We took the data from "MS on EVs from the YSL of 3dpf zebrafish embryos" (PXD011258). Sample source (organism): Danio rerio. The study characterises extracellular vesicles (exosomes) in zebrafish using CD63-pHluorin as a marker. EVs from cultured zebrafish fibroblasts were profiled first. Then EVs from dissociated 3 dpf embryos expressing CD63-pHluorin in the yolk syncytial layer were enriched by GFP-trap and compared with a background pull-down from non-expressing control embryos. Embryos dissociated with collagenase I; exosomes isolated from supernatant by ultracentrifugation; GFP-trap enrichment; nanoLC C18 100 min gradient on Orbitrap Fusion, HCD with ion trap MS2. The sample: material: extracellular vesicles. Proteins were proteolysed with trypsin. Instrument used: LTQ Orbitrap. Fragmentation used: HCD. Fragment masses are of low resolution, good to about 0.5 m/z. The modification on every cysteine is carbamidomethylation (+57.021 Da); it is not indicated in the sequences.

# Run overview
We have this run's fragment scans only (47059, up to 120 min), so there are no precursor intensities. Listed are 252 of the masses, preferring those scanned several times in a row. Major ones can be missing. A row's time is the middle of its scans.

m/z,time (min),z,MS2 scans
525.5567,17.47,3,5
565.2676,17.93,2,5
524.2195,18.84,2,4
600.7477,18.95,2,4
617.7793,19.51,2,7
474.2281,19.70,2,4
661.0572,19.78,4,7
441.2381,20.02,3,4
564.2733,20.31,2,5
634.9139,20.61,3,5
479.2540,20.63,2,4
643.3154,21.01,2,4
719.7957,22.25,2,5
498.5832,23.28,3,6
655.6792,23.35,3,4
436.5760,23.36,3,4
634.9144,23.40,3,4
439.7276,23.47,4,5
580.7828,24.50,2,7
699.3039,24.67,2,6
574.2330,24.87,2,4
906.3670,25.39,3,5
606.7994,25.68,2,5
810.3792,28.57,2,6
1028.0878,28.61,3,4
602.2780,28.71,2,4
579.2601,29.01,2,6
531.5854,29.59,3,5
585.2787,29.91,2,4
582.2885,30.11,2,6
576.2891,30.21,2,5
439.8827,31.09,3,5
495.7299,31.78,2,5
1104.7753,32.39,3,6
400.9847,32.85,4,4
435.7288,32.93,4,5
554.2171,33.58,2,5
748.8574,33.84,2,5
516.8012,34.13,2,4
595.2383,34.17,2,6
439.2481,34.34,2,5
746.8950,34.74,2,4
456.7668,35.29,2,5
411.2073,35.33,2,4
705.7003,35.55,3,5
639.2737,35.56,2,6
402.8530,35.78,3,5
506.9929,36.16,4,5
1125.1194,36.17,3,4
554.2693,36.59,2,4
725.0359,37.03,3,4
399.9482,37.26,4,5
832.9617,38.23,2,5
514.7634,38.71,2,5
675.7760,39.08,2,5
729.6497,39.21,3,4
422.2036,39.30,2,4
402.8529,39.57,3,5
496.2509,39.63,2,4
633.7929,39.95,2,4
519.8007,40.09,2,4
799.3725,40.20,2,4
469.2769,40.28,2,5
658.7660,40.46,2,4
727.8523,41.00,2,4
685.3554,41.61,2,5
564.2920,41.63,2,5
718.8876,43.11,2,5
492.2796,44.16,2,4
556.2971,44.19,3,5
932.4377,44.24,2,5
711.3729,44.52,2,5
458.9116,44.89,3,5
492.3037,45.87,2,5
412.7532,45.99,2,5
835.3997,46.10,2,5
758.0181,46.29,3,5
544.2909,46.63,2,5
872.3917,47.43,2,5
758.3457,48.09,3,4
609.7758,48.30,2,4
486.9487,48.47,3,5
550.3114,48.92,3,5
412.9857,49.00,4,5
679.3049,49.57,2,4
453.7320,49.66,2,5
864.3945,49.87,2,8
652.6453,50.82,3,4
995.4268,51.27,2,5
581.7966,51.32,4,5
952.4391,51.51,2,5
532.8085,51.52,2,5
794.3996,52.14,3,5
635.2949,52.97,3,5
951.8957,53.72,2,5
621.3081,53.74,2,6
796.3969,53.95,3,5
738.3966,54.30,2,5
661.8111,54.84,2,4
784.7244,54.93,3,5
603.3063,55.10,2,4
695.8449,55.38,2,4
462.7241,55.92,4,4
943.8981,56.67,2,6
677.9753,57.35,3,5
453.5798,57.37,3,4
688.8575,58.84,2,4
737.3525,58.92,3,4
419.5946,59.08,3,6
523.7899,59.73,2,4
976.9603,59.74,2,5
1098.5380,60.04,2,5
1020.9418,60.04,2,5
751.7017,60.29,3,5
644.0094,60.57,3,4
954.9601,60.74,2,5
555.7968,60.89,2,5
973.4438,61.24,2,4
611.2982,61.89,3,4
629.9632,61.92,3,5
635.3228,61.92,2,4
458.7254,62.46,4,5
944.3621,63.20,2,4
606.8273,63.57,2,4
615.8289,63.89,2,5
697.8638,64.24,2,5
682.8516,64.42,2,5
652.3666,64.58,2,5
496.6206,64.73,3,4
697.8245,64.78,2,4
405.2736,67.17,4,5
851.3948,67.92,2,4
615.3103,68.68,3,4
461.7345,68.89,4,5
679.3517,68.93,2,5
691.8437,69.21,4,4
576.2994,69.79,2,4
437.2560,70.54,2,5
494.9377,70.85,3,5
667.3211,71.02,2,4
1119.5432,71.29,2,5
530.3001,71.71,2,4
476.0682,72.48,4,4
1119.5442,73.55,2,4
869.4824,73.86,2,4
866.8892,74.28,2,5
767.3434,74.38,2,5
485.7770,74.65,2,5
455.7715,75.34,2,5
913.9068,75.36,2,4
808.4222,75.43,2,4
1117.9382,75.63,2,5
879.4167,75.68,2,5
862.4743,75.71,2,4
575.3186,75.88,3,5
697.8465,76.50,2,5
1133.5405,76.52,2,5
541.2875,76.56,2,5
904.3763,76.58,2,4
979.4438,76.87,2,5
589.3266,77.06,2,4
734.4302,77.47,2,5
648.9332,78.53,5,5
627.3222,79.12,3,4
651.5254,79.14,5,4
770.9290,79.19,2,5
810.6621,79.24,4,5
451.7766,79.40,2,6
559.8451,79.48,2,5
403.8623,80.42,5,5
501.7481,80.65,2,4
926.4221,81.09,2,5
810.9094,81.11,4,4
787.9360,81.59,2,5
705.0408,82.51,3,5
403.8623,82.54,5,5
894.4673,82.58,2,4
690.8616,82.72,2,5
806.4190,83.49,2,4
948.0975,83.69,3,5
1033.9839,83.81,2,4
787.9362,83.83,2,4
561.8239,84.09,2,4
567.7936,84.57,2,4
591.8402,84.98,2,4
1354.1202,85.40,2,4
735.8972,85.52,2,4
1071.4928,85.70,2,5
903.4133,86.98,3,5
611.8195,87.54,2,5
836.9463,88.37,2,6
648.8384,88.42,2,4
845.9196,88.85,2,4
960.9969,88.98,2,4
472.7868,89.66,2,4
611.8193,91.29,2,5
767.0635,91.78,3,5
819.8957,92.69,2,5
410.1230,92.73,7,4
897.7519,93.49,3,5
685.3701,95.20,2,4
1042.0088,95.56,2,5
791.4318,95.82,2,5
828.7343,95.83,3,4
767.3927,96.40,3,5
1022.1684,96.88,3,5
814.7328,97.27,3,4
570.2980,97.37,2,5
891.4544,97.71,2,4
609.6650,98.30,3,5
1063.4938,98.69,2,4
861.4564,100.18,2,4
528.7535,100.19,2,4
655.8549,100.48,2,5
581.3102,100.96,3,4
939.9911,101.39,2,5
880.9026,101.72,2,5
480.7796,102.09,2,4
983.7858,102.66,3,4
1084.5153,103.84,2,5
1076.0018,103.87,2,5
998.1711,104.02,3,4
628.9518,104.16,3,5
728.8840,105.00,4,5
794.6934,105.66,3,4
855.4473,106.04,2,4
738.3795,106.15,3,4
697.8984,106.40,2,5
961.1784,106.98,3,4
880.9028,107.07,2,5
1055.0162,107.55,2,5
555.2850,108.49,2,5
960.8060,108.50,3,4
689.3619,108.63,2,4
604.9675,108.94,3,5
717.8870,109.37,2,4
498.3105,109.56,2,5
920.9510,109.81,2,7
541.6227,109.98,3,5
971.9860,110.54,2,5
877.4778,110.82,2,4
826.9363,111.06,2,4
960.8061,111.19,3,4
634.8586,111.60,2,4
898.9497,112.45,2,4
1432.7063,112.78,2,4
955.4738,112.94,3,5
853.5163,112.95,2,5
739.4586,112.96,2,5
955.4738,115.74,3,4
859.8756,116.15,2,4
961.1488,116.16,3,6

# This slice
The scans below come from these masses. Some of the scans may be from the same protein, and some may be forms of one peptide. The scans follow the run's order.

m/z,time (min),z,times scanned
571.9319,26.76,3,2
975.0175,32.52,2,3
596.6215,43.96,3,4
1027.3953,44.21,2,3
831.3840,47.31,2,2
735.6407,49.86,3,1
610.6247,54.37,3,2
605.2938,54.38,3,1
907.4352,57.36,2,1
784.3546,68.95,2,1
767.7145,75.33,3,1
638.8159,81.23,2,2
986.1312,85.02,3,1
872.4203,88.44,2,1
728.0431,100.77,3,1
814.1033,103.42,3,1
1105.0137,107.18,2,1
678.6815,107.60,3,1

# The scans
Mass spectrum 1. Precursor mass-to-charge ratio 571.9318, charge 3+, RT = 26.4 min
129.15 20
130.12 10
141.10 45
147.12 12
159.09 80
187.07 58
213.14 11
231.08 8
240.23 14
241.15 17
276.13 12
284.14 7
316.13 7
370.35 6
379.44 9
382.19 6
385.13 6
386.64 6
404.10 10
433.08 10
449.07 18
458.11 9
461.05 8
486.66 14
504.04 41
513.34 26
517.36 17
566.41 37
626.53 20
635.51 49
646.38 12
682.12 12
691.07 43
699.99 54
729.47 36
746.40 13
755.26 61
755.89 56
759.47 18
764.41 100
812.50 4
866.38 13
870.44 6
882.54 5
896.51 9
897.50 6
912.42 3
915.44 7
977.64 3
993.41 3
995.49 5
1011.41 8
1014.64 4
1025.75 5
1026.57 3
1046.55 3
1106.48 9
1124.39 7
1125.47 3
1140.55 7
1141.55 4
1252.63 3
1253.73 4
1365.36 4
Proposed sequence: GEEEEDEHLELKEK 0.99
Source protein: Dolichyl-diphosphooligosaccharide--protein glycosyltransferase subunit 1 (rpn1, Q8AYB9)
Identified fragments:
* 129.15 = y_1-H2O
* 147.12 = y_1
* 159.09 = a_2
* 187.07 = b_2
* 276.13 = y_2
* 316.13 = b_3
* 404.10 = y_3
* 449.07 = y_7^2
* 513.34 = y_8^2
* 517.36 = y_4
* 626.53 = y_10-H2O^2
* 635.51 = y_10^2
* 646.38 = y_5
* 691.07 = y_11-H2O^2
* 699.99 = y_11^2
* 759.47 = y_6
* 764.41 = y_12^2
* 896.51 = y_7
* 897.50 = y_7 13C
* 1140.55 = y_9
* 1141.55 = y_9 13C
* 1252.63 = y_10-NH3

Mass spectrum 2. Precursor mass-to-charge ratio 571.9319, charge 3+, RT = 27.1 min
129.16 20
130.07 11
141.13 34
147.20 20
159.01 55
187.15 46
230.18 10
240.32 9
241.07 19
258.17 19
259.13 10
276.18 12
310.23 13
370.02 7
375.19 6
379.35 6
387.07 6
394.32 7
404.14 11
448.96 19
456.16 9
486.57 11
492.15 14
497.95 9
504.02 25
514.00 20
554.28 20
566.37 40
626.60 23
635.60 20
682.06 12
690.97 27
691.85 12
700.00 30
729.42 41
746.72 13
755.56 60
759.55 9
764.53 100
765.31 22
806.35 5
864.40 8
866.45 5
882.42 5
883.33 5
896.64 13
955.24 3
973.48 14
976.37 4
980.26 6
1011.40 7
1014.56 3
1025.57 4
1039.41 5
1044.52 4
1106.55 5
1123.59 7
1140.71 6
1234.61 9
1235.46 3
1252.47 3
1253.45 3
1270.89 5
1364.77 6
Same precursor as scan 1. Shared peaks include that scan's y_3, y_6, y_7, y_7^2, y_9, y_10^2, y_11^2 and y_12^2.
Proposed sequence: GEEEEDEHLELKEK 0.99
Source protein: Dolichyl-diphosphooligosaccharide--protein glycosyltransferase subunit 1 (rpn1, Q8AYB9)
Identified fragments:
* 129.16 = y_1-H2O
* 147.20 = y_1
* 159.01 = a_2
* 187.15 = b_2
* 258.17 = y_2-H2O
* 276.18 = y_2
* 404.14 = y_3
* 448.96 = y_7^2
* 566.37 = parent-H2O^3
* 626.60 = y_10-H2O^2
* 635.60 = y_10^2
* 690.97 = y_11-H2O^2
* 700.00 = y_11^2
* 755.56 = y_12-H2O^2
* 759.55 = y_6
* 764.53 = y_12^2
* 896.64 = y_7
* 955.24 = b_8
* 1025.57 = y_8
* 1123.59 = y_9-NH3
* 1140.71 = y_9

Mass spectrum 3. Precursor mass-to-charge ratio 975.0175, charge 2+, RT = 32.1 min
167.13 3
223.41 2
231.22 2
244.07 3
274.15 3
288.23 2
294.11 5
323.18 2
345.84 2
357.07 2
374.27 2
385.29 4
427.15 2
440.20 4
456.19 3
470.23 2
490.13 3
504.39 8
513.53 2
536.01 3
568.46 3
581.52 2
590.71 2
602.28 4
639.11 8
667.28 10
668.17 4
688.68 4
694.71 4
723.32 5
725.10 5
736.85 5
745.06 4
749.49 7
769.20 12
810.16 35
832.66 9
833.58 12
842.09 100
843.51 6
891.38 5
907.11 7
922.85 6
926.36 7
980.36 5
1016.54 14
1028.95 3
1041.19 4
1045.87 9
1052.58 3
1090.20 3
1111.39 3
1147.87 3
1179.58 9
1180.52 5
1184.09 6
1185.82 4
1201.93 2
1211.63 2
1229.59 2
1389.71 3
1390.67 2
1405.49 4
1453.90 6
Proposed sequence: unknown

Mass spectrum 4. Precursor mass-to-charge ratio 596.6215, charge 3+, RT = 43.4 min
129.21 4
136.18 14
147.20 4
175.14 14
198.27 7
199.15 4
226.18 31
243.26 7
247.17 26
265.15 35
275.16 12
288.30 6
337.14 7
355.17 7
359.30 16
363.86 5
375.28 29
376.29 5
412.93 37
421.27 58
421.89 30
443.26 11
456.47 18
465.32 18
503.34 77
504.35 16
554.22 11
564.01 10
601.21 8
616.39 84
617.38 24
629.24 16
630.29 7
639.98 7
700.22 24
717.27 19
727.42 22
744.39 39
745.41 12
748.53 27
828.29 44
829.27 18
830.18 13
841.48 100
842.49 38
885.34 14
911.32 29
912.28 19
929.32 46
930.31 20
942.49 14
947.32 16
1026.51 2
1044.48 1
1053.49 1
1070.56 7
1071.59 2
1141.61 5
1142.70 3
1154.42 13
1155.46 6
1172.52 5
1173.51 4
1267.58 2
Proposed sequence: EYGCHAQTPQIQSIR 0.99
Source protein: Crystallin, beta A1b (cryba1b, Q6DGY4)
Identified fragments:
* 136.18 = immonium Y
* 147.20 = b_2^2
* 175.14 = y_1
* 265.15 = a_2
* 275.16 = b_2-H2O
* 288.30 = y_2
* 375.28 = y_3
* 376.29 = y_3 13C
* 421.27 = y_7^2
* 465.32 = b_8-H2O^2
* 503.34 = y_4
* 504.35 = y_4 13C
* 616.39 = y_5
* 617.38 = y_5 13C
* 629.24 = b_5-H2O
* 630.29 = b_5-H2O 13C
* 639.98 = y_11^2
* 700.22 = b_6-H2O
* 727.42 = y_6-NH3
* 744.39 = y_6
* 745.41 = y_6 13C
* 748.53 = y_13^2
* 828.29 = b_7-H2O
* 829.27 = b_7-H2O 13C
* 841.48 = y_7
* 842.49 = y_7 13C
* 929.32 = b_8-H2O
* 930.31 = b_8-H2O 13C
* 942.49 = y_8
* 947.32 = b_8
* 1026.51 = b_9-H2O
* 1044.48 = b_9
* 1070.56 = y_9
* 1071.59 = y_9 13C
* 1141.61 = y_10
* 1142.70 = y_10 13C
* 1154.42 = b_10-H2O
* 1172.52 = b_10
* 1173.51 = b_10 13C
* 1267.58 = b_11-H2O

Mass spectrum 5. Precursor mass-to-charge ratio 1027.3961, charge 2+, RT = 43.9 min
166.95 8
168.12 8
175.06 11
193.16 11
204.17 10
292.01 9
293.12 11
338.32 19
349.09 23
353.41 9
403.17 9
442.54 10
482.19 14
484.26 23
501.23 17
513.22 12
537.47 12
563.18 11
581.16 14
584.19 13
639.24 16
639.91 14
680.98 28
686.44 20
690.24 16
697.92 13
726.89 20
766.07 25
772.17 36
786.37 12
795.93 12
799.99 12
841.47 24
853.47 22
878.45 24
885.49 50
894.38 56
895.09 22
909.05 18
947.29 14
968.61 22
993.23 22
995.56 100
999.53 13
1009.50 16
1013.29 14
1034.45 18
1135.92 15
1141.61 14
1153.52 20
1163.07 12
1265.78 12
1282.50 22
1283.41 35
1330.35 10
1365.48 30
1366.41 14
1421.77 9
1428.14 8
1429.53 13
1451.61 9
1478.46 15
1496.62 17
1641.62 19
Proposed sequence: GYQYLM[Oxidation]ECDCHGGEYR 0.99
Source protein: Crystallin, beta A1b (cryba1b, Q6DGY4)
Identified fragments:
* 175.06 = y_1
* 193.16 = a_2
* 338.32 = y_2
* 349.09 = b_3
* 484.26 = a_4
* 581.16 = y_5
* 772.17 = y_12^2 or b_6
* 853.47 = y_13^2
* 878.45 = y_7
* 993.23 = y_8
* 1153.52 = y_9
* 1282.50 = y_10
* 1429.53 = y_11

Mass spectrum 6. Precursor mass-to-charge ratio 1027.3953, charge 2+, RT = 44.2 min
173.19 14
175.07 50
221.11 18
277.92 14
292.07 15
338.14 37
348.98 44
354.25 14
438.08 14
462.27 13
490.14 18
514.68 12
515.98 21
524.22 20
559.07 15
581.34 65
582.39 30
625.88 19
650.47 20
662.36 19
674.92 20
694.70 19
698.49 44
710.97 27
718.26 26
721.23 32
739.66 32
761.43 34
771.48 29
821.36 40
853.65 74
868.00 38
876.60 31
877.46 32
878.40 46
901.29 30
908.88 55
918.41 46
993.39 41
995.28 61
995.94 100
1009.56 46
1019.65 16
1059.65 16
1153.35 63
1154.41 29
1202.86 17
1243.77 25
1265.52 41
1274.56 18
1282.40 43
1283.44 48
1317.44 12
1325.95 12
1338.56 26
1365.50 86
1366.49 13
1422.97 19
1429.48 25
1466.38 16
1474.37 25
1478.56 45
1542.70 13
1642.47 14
Same precursor as scan 5 and at about the same time. Recurring here: that scan's y_2, y_5, y_7, y_8, y_9, y_10, y_11 and y_13^2.
Proposed sequence: GYQYLM[Oxidation]ECDCHGGEYR 0.99
Source protein: Crystallin, beta A1b (cryba1b, Q6DGY4)
Identified fragments:
* 175.07 = y_1
* 221.11 = b_2
* 338.14 = y_2
* 348.98 = b_3
* 524.22 = y_4
* 581.34 = y_5
* 582.39 = y_5 13C
* 718.26 = y_6
* 853.65 = y_13^2
* 878.40 = y_7
* 901.29 = b_7
* 993.39 = y_8
* 1153.35 = y_9
* 1154.41 = y_9 13C
* 1282.40 = y_10
* 1429.48 = y_11
* 1542.70 = y_12

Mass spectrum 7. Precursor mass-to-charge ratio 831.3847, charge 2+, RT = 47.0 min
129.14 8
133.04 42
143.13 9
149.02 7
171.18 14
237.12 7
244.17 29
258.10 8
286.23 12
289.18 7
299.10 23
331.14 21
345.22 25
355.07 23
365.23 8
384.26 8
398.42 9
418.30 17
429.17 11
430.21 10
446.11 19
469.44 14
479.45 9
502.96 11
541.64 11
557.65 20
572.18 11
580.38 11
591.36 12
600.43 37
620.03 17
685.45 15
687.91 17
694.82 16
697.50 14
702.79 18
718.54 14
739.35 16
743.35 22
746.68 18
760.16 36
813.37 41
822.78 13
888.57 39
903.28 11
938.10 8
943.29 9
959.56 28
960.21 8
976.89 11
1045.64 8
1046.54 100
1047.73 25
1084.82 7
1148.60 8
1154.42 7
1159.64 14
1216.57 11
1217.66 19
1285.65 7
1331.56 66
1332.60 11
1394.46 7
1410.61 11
Proposed sequence: GLCN[Deamidated]GLSAQCPASTPK 0.99
Source protein: Disintegrin and metalloproteinase domain-containing protein 10 (adam10a, A0A1D5NT24)
Identified fragments:
* 129.14 = y_1-H2O
* 143.13 = a_2
* 171.18 = b_2
* 244.17 = y_2
* 331.14 = b_3
* 345.22 = y_3
* 418.30 = a_4
* 429.17 = b_4-NH3
* 446.11 = b_4
* 502.96 = b_5 or y_5
* 580.38 = y_11^2
* 600.43 = y_6
* 685.45 = b_7-H2O
* 743.35 = y_7-NH3
* 746.68 = y_14^2
* 760.16 = y_7
* 888.57 = y_8
* 959.56 = y_9
* 1046.54 = y_10
* 1047.73 = y_10 13C
* 1159.64 = y_11 or b_11
* 1216.57 = y_12
* 1331.56 = y_13
* 1332.60 = y_13 13C

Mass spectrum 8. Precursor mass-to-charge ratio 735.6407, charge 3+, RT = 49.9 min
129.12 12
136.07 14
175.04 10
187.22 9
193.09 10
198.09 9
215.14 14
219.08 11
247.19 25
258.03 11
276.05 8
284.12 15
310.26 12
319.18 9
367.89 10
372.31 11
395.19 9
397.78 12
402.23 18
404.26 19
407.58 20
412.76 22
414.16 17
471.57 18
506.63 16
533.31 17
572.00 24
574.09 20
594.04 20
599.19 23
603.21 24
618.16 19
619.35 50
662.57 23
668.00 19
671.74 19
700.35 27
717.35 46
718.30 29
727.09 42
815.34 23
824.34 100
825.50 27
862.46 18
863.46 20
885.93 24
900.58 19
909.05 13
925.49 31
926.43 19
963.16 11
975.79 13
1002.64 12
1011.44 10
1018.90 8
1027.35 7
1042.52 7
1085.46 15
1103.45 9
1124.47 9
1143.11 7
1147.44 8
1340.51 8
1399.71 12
Proposed sequence: VFCSPSQGPCCTPQCTYR 0.99
Source protein: Disintegrin and metalloproteinase domain-containing protein 10 (adam10a, A0A1D5NT24)
Identified fragments:
* 136.07 = immonium Y
* 175.04 = y_1
* 219.08 = a_2
* 247.19 = b_2
* 412.76 = y_6^2
* 599.19 = y_4
* 671.74 = y_10^2
* 700.35 = y_11^2
* 727.09 = y_5
* 824.34 = y_6
* 825.50 = y_6 13C
* 863.46 = b_8
* 925.49 = y_7
* 926.43 = y_7 13C
* 1085.46 = y_8
* 1399.71 = y_11

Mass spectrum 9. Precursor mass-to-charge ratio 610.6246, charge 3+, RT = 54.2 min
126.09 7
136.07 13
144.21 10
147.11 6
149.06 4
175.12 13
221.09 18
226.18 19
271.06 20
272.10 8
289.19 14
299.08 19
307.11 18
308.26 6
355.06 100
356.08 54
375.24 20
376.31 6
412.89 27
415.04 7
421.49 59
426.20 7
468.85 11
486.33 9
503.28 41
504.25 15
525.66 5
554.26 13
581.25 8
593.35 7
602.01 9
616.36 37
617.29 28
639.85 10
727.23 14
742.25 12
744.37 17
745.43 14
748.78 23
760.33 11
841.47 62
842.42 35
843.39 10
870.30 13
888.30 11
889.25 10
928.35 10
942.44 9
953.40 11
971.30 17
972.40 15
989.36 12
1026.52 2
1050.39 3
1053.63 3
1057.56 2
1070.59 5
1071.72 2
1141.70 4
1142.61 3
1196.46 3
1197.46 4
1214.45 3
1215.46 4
Relative to scan 4, the neutral mass is about 42.01 Da heavier. Shared peaks include scan 4's y_6, y_7, y_7^2, y_8, y_9, y_10, y_11^2 and y_13^2. Moved by the same mass: scan 4's b_8 to 989.36, b_10 to 1214.45.
Proposed sequence: [Acetyl]-EYGCHAQTPQIQSIR 0.65
Source protein: Crystallin, beta A1b (cryba1b, Q6DGY4), if the peptide is right
Identified fragments:
* 136.07 = immonium Y
* 175.12 = y_1
* 307.11 = a_2
* 375.24 = y_3
* 376.31 = y_3 13C
* 421.49 = y_7^2
* 486.33 = b_8-H2O^2 or y_4-NH3
* 503.28 = y_4
* 504.25 = y_4 13C
* 616.36 = y_5
* 639.85 = y_11^2
* 742.25 = b_6-H2O
* 744.37 = y_6
* 748.78 = y_13^2
* 760.33 = b_6
* 841.47 = y_7
* 842.42 = y_7 13C
* 870.30 = b_7-H2O
* 888.30 = b_7
* 942.44 = y_8
* 989.36 = b_8
* 1053.63 = y_9-NH3
* 1070.59 = y_9
* 1071.72 = y_9 13C
* 1141.70 = y_10
* 1142.61 = y_10 13C
* 1196.46 = b_10-H2O
* 1197.46 = b_10-NH3
* 1214.45 = b_10

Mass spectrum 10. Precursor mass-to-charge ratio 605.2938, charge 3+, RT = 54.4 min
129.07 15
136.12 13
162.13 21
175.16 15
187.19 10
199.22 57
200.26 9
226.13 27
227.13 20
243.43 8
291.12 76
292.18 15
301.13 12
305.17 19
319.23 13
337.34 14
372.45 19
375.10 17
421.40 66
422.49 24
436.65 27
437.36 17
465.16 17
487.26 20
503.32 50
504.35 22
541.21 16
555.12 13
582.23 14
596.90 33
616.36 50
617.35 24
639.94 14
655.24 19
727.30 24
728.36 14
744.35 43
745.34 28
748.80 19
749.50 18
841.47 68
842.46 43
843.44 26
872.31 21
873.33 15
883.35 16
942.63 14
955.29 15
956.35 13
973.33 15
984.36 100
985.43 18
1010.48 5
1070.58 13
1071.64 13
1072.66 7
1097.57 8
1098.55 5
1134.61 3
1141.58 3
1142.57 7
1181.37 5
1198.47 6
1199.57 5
Proposed sequence: [Delta:H(2)C(2)]-EYGCHAQTPQIQSIR 0.40
Source protein: Crystallin, beta A1b (cryba1b, Q6DGY4), if the peptide is right
Identified fragments:
* 136.12 = immonium Y
* 175.16 = y_1
* 291.12 = a_2
* 301.13 = b_2-H2O
* 319.23 = b_2
* 337.34 = b_5^2
* 375.10 = y_3
* 421.40 = y_7^2
* 436.65 = b_7^2
* 487.26 = b_8^2
* 503.32 = y_4
* 504.35 = y_4 13C
* 616.36 = y_5
* 617.35 = y_5 13C
* 639.94 = y_11^2
* 655.24 = b_5-H2O
* 744.35 = y_6 or b_6
* 748.80 = y_13^2
* 841.47 = y_7
* 842.46 = y_7 13C
* 872.31 = b_7
* 873.33 = b_7 13C
* 942.63 = y_8
* 973.33 = b_8
* 1070.58 = y_9
* 1141.58 = y_10
* 1181.37 = b_10-NH3
* 1198.47 = b_10
* 1199.57 = b_10 13C

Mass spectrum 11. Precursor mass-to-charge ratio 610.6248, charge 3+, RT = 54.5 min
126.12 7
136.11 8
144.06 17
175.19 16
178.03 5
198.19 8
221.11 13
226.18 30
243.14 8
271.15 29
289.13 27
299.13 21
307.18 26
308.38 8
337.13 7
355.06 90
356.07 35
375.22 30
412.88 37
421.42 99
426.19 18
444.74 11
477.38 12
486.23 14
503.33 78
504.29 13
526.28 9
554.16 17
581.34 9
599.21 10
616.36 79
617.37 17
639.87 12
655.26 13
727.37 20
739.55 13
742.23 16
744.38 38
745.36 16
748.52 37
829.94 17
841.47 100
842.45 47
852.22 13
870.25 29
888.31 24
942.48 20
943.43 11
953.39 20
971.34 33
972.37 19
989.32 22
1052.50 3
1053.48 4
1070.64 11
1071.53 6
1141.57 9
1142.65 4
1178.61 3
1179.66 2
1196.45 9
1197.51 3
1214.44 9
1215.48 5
Against scan 4, the neutral mass is about 42.01 Da heavier. The peaks in common include that scan's y_6, y_7, y_7^2, y_8, y_9, y_10, y_11^2 and y_13^2. Shifted by that mass: that scan's b_8 to 989.32, b_10 to 1214.44.
Proposed sequence: [Acetyl]-EYGCHAQTPQIQSIR 0.65
Source protein: Crystallin, beta A1b (cryba1b, Q6DGY4), if the peptide is right
Identified fragments:
* 136.11 = immonium Y
* 144.06 = a_1
* 175.19 = y_1
* 271.15 = y_2-NH3
* 307.18 = a_2
* 375.22 = y_3
* 421.42 = y_7^2
* 444.74 = b_7^2
* 486.23 = y_4-NH3 or b_8-H2O^2
* 503.33 = y_4
* 504.29 = y_4 13C
* 616.36 = y_5
* 617.37 = y_5 13C
* 639.87 = y_11^2
* 655.26 = b_11-H2O^2
* 727.37 = y_6-NH3
* 739.55 = y_13-H2O^2
* 742.23 = b_6-H2O
* 744.38 = y_6
* 745.36 = y_6 13C
* 748.52 = y_13^2
* 829.94 = y_14^2
* 841.47 = y_7
* 842.45 = y_7 13C
* 888.31 = b_7
* 942.48 = y_8
* 943.43 = y_8 13C
* 971.34 = b_8-H2O
* 972.37 = b_8-H2O 13C
* 989.32 = b_8
* 1052.50 = y_9-H2O
* 1053.48 = y_9-NH3
* 1070.64 = y_9
* 1071.53 = y_9 13C
* 1141.57 = y_10
* 1142.65 = y_10 13C
* 1196.45 = b_10-H2O
* 1197.51 = b_10-H2O 13C
* 1214.44 = b_10
* 1215.48 = b_10 13C

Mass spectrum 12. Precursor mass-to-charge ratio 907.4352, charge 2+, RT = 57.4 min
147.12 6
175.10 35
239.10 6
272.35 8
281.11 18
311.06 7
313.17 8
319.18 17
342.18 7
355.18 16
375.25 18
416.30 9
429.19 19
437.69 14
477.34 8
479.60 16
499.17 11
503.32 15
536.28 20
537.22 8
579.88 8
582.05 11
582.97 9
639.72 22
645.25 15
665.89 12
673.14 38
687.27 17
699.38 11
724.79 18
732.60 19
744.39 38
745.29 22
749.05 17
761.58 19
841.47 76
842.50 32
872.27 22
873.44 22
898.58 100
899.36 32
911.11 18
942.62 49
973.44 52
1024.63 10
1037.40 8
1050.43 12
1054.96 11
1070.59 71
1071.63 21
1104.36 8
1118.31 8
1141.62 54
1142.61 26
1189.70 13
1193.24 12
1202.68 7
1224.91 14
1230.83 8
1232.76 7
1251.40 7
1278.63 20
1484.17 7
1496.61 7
Against scan 4, this peptide measures about 26.01 Da heavier. Shared peaks include scan 4's y_1, y_3, y_4, y_7, y_8, y_9 and y_10. Moved by the same mass: that scan's b_8 to 973.44.
Proposed sequence: [Delta:H(2)C(2)]-EYGCHAQTPQIQSIR 0.65
Source protein: Crystallin, beta A1b (cryba1b, Q6DGY4), if the peptide is right
Identified fragments:
* 175.10 = y_1
* 319.18 = b_2
* 375.25 = y_3
* 503.32 = y_4
* 536.28 = b_4
* 537.22 = b_4 13C
* 645.25 = a_5
* 673.14 = b_5
* 744.39 = y_6 or b_6
* 841.47 = y_7
* 842.50 = y_7 13C
* 872.27 = b_7
* 898.58 = parent-H2O^2
* 942.62 = y_8
* 973.44 = b_8
* 1070.59 = y_9
* 1071.63 = y_9 13C
* 1141.62 = y_10
* 1142.61 = y_10 13C
* 1278.63 = y_11

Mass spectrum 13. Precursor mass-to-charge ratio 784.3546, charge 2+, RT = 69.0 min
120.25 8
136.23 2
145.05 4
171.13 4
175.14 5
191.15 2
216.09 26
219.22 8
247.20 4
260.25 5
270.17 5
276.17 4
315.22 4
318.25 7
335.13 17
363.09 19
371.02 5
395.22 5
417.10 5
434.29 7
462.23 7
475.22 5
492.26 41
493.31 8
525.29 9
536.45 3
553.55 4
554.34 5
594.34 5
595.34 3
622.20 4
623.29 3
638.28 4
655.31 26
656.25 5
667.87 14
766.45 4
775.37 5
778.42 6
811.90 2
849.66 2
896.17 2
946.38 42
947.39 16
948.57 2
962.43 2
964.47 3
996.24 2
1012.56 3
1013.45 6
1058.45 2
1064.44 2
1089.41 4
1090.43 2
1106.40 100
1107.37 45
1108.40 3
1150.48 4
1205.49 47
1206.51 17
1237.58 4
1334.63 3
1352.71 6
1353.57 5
Proposed sequence: SGAFVCYQYPGYR 0.99
Source protein: Crystallin, beta A1b (cryba1b, Q6DGY4)
Identified fragments:
* 120.25 = immonium F
* 145.05 = b_2
* 175.14 = y_1
* 216.09 = b_3
* 335.13 = a_4
* 363.09 = b_4
* 395.22 = y_3
* 434.29 = a_5
* 462.23 = b_5
* 475.22 = y_4-NH3
* 492.26 = y_4
* 493.31 = y_4 13C
* 622.20 = b_6
* 638.28 = y_5-NH3
* 655.31 = y_5
* 656.25 = y_5 13C
* 775.37 = parent-H2O^2
* 946.38 = y_7
* 947.39 = y_7 13C
* 1058.45 = b_9-H2O
* 1089.41 = y_8-NH3
* 1090.43 = y_8-NH3 13C
* 1106.40 = y_8
* 1107.37 = y_8 13C
* 1205.49 = y_9
* 1206.51 = y_9 13C
* 1334.63 = y_10-H2O
* 1352.71 = y_10
* 1353.57 = y_10 13C

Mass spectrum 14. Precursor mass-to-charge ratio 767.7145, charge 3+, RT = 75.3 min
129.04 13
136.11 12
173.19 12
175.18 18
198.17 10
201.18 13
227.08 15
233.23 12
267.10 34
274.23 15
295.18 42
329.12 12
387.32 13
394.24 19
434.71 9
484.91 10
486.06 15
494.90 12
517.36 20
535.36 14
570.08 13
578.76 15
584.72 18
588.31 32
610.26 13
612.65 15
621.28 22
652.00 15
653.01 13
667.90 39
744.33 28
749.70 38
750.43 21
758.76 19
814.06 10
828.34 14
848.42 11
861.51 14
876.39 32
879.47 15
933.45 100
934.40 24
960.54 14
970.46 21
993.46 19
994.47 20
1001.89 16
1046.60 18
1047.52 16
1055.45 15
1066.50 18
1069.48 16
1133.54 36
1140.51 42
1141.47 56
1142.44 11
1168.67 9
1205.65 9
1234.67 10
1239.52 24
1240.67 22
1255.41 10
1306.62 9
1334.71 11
Proposed sequence: SSSKPEGAPEVVSLGCQAGWVR 0.99
Source protein: Macrophage mannose receptor 1 (mrc1a, A0A0R4INM0)
Identified fragments:
* 175.18 = y_1 or b_2
* 274.23 = y_2
* 517.36 = y_4
* 535.36 = b_11^2
* 584.72 = b_12^2
* 588.31 = y_5
* 744.33 = b_8
* 848.42 = b_17-H2O^2
* 876.39 = y_7
* 933.45 = y_8
* 934.40 = y_8 13C
* 970.46 = b_10
* 1046.60 = y_9
* 1069.48 = b_11
* 1133.54 = y_10
* 1168.67 = b_12

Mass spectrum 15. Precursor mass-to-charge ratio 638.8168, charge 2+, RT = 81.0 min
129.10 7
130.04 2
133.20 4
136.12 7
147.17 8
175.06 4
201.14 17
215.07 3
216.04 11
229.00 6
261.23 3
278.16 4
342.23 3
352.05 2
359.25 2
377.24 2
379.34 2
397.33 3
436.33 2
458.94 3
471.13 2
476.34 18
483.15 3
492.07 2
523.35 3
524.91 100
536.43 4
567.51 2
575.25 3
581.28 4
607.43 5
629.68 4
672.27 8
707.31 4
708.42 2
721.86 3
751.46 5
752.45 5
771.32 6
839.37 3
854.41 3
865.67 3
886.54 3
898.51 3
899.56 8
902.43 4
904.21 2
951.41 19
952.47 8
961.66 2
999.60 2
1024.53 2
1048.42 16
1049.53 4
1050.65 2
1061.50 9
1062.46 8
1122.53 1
Proposed sequence: DIPPFSQDVMK 0.99
Source protein: Dolichyl-diphosphooligosaccharide--protein glycosyltransferase subunit 1 (rpn1, Q8AYB9)
Identified fragments:
* 129.10 = y_1-H2O
* 147.17 = y_1
* 201.14 = a_2
* 229.00 = b_2
* 278.16 = y_2
* 359.25 = y_3-H2O
* 377.24 = y_3
* 476.34 = y_8^2
* 492.07 = y_4
* 524.91 = y_9^2
* 581.28 = y_10^2
* 707.31 = y_6
* 708.42 = y_6 13C
* 854.41 = y_7
* 951.41 = y_8
* 952.47 = y_8 13C
* 999.60 = b_9
* 1048.42 = y_9
* 1049.53 = y_9 13C

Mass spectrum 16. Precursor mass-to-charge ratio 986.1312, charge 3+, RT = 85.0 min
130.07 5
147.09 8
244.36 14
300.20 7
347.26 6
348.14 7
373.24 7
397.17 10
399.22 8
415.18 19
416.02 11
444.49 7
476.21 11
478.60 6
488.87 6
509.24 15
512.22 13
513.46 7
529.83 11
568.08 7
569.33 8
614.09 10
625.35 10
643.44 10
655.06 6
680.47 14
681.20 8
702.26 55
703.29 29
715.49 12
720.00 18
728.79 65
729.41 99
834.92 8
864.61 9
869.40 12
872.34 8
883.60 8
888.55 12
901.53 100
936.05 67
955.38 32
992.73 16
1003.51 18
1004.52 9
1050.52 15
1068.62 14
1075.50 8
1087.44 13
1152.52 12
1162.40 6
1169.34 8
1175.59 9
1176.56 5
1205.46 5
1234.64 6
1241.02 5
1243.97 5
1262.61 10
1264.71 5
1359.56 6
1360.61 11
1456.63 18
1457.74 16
Proposed sequence: LTAEDLTQTIPDSDPPSTADSVPEEAEK 0.99
Source protein: Uncharacterized protein pbxip1a isoform X1 (pbxip1a, A0A8M2B630)
Identified fragments:
* 130.07 = y_1-NH3
* 147.09 = y_1
* 347.26 = y_3
* 397.17 = b_4-H2O
* 415.18 = b_4
* 476.21 = y_4
* 512.22 = b_5-H2O
* 625.35 = b_6-H2O
* 643.44 = b_6
* 680.47 = y_13^2
* 702.26 = y_6
* 703.29 = y_6 13C
* 720.00 = y_14-H2O^2
* 728.79 = y_14^2
* 872.34 = b_8
* 936.05 = y_18^2
* 955.38 = b_9-H2O
* 992.73 = y_19^2
* 1003.51 = y_9
* 1004.52 = y_9 13C
* 1068.62 = b_10-H2O
* 1175.59 = y_11
* 1241.02 = b_24^2
* 1262.61 = y_12
* 1359.56 = y_13
* 1456.63 = y_14
* 1457.74 = y_14 13C

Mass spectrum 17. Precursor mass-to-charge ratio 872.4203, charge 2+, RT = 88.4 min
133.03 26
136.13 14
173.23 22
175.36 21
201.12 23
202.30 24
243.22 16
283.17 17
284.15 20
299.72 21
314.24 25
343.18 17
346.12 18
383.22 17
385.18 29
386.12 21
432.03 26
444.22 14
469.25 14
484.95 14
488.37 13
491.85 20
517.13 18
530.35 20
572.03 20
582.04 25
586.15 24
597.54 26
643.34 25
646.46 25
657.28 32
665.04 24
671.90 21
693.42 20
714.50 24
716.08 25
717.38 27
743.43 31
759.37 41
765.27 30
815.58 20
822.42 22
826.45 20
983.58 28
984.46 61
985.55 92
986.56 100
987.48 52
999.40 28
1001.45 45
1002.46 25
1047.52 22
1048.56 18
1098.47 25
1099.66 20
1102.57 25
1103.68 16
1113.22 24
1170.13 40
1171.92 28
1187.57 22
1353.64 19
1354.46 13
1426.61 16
Proposed sequence: [Gln->pyro-Glu]-QICEQTGANLVDVASR 0.90
Source protein: Macrophage mannose receptor 1 (mrc1a, A0A0R4INM0)
Identified fragments:
* 385.18 = b_3
* 432.03 = y_4
* 530.35 = y_5-NH3
* 646.46 = y_6
* 743.43 = b_6
* 759.37 = y_7
* 983.58 = y_10-H2O
* 984.46 = y_10-NH3
* 985.55 = b_9
* 1001.45 = y_10
* 1002.46 = y_10 13C
* 1098.47 = b_10
* 1099.66 = b_10 13C
* 1102.57 = y_11
* 1103.68 = y_11 13C

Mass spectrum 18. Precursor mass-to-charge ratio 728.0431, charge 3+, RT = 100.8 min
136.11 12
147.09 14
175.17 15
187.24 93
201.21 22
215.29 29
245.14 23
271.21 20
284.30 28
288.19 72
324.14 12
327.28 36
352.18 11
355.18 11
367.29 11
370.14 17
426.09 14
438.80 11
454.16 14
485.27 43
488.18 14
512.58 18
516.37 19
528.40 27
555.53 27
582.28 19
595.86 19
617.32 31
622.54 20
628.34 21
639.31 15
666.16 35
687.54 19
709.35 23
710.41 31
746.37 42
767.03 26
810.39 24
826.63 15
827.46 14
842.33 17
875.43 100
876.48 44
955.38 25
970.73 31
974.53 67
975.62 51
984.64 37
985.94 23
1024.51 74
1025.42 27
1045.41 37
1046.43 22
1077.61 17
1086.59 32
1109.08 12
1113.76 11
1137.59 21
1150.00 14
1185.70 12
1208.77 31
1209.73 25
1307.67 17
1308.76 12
Proposed sequence: TIEVSHWGNIAVEETIDLR 0.99
Source protein: Dolichyl-diphosphooligosaccharide--protein glycosyltransferase subunit 1 (rpn1, Q8AYB9)
Identified fragments:
* 175.17 = y_1
* 187.24 = a_2
* 271.21 = y_2-NH3
* 288.19 = y_2
* 516.37 = y_4
* 595.86 = b_11-H2O^2
* 617.32 = y_5
* 639.31 = a_6
* 746.37 = y_6
* 875.43 = y_7
* 876.48 = y_7 13C
* 974.53 = y_8
* 975.62 = y_8 13C
* 984.64 = y_17^2
* 1024.51 = b_9
* 1025.42 = b_9 13C
* 1045.41 = y_9
* 1046.43 = y_9 13C
* 1137.59 = b_10
* 1307.67 = b_12
* 1308.76 = b_12 13C

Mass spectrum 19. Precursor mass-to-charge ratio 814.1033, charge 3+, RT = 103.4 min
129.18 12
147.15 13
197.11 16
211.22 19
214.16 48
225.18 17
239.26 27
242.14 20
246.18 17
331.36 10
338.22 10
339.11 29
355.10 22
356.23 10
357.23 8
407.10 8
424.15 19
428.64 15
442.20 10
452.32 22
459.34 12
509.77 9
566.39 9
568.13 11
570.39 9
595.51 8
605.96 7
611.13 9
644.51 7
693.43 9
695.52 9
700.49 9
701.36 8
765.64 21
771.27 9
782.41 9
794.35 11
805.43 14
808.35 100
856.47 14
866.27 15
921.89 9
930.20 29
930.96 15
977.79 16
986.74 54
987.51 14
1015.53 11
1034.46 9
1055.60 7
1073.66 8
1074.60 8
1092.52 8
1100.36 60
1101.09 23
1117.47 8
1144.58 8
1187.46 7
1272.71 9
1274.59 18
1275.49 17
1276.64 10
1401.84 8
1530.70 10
Proposed sequence: QINILEAQIESQKEELDQALK 0.98
Source protein: Uncharacterized protein pbxip1a isoform X1 (pbxip1a, A0A8M2B630)
Identified fragments:
* 129.18 = y_1-H2O
* 147.15 = y_1
* 214.16 = a_2
* 225.18 = b_2-NH3
* 242.14 = b_2
* 331.36 = y_3
* 338.22 = b_3-H2O
* 339.11 = b_3-NH3
* 442.20 = y_4-NH3
* 452.32 = b_4-NH3
* 459.34 = y_4
* 693.43 = b_6-H2O
* 700.49 = y_12-H2O^2
* 782.41 = b_7
* 808.35 = parent-H2O^3
* 856.47 = y_15-H2O^2
* 930.20 = y_16^2
* 986.74 = y_17^2
* 1073.66 = y_9
* 1100.36 = y_19^2
* 1530.70 = y_13

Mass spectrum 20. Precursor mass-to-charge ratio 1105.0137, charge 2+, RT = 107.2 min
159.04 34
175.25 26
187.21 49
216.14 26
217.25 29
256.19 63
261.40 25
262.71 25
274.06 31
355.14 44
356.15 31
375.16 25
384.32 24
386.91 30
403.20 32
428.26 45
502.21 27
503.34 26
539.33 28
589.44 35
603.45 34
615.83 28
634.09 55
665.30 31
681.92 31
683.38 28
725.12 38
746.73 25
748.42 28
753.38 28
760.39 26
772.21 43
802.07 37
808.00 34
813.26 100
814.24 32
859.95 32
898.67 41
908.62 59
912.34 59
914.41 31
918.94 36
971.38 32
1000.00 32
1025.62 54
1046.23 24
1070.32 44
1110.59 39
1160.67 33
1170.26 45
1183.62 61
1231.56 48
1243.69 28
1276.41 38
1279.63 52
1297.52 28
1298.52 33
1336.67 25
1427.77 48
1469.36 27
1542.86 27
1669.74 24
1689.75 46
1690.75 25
Proposed sequence: SVSVFFDEN[Deamidated]GTLVMDQYEK 0.80; else SVSVFFDENGTLVMDQYEK selected as M+1 0.10
Either deamidation, or the instrument picked a heavier isotope.
Source protein: Signal peptidase complex subunit 2 (spcs2, Q5BJI9)
Identified fragments for the leading candidate:
* 159.04 = a_2
* 187.21 = b_2
* 256.19 = b_3-H2O
* 274.06 = b_3
* 502.21 = b_5-H2O
* 772.21 = y_13^2
* 813.26 = y_6
* 814.24 = y_6 13C
* 912.34 = y_7
* 918.94 = y_15^2
* 1025.62 = y_8
* 1183.62 = y_10
* 1279.63 = b_12-H2O
* 1297.52 = b_12
* 1298.52 = y_11
* 1427.77 = y_12
* 1542.86 = y_13
* 1689.75 = y_14
* 1690.75 = y_14 13C

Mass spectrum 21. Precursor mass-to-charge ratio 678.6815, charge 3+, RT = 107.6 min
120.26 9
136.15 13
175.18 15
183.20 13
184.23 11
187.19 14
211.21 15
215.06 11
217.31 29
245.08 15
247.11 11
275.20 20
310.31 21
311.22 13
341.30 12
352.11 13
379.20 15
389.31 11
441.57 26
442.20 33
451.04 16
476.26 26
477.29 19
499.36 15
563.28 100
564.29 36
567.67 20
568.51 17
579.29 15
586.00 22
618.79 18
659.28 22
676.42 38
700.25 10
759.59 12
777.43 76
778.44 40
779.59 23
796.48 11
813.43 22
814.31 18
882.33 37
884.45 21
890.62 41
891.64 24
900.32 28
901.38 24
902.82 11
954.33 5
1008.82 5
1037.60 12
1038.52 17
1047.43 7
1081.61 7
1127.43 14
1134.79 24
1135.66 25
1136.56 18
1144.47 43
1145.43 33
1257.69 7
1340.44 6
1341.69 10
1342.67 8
Proposed sequence: [Acetyl]-IHYENNSPFLTISSITR 0.45
Source protein: Dolichyl-diphosphooligosaccharide--protein glycosyltransferase subunit 1 (rpn1, Q8AYB9), if the peptide is right
Identified fragments:
* 136.15 = immonium Y
* 175.18 = y_1
* 275.20 = b_2-H2O
* 389.31 = y_3 or y_7^2
* 476.26 = y_4
* 499.36 = b_8^2
* 563.28 = y_5
* 564.29 = y_5 13C
* 567.67 = y_10^2
* 659.28 = y_6-NH3 or y_12-H2O^2
* 676.42 = y_6
* 777.43 = y_7
* 778.44 = y_7 13C
* 813.43 = b_6
* 882.33 = b_7-H2O
* 890.62 = y_8
* 891.64 = y_8 13C
* 900.32 = b_7
* 1037.60 = y_9
* 1127.43 = b_9-NH3
* 1144.47 = b_9
* 1145.43 = b_9 13C
* 1257.69 = b_10

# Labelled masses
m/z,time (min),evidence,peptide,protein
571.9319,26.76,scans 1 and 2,GEEEEDEHLELKEK,rpn1
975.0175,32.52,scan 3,unlabelled,-
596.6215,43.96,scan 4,EYGCHAQTPQIQSIR,cryba1b
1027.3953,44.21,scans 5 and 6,GYQYLM[Oxidation]ECDCHGGEYR,cryba1b
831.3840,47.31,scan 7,GLCN[Deamidated]GLSAQCPASTPK,adam10a
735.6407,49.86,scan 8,VFCSPSQGPCCTPQCTYR,adam10a
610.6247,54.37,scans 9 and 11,[Acetyl]-EYGCHAQTPQIQSIR (uncertain),"cryba1b, if the peptide is right"
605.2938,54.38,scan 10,[Delta:H(2)C(2)]-EYGCHAQTPQIQSIR (only a guess),"cryba1b, if the peptide is right"
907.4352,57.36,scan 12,[Delta:H(2)C(2)]-EYGCHAQTPQIQSIR (uncertain),"cryba1b, if the peptide is right"
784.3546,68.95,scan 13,SGAFVCYQYPGYR,cryba1b
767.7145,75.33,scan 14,SSSKPEGAPEVVSLGCQAGWVR,mrc1a
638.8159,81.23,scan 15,DIPPFSQDVMK,rpn1
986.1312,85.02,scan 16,LTAEDLTQTIPDSDPPSTADSVPEEAEK,pbxip1a
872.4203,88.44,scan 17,[Gln->pyro-Glu]-QICEQTGANLVDVASR,mrc1a
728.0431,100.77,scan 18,TIEVSHWGNIAVEETIDLR,rpn1
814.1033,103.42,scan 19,QINILEAQIESQKEELDQALK,pbxip1a
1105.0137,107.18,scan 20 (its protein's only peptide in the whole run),SVSVFFDEN[Deamidated]GTLVMDQYEK (uncertain),spcs2 (rests on one peptide)
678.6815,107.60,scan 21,[Acetyl]-IHYENNSPFLTISSITR (only a guess),"rpn1, if the peptide is right"

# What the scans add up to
- Scans 1, 2, 15 and 18: 3 peptides of Dolichyl-diphosphooligosaccharide--protein glycosyltransferase subunit 1 (rpn1, Q8AYB9). These scans cover residues 81-94, 196-206 and 224-242 of its 598 residues. Scan 21 may belong here too.
- Scans 4, 5, 6 and 13: 3 peptides of Crystallin, beta A1b (cryba1b, Q6DGY4). These scans cover residues 148-176 and 180-194 of its 198 residues. Scans 9, 10, 11 and 12 may belong here too.
- Scans 7 and 8: 2 peptides of Disintegrin and metalloproteinase domain-containing protein 10 (adam10a, A0A1D5NT24). These scans cover residues 514-531 and 546-561 of its 763 residues.
- Scans 14 and 17: 2 peptides of Macrophage mannose receptor 1 (mrc1a, A0A0R4INM0). These scans cover residues 488-509 and 529-544 of its 1440 residues.
- Scans 16 and 19: 2 peptides of Uncharacterized protein pbxip1a isoform X1 (pbxip1a, A0A8M2B630). These scans cover residues 399-419 and 466-493 of its 757 residues.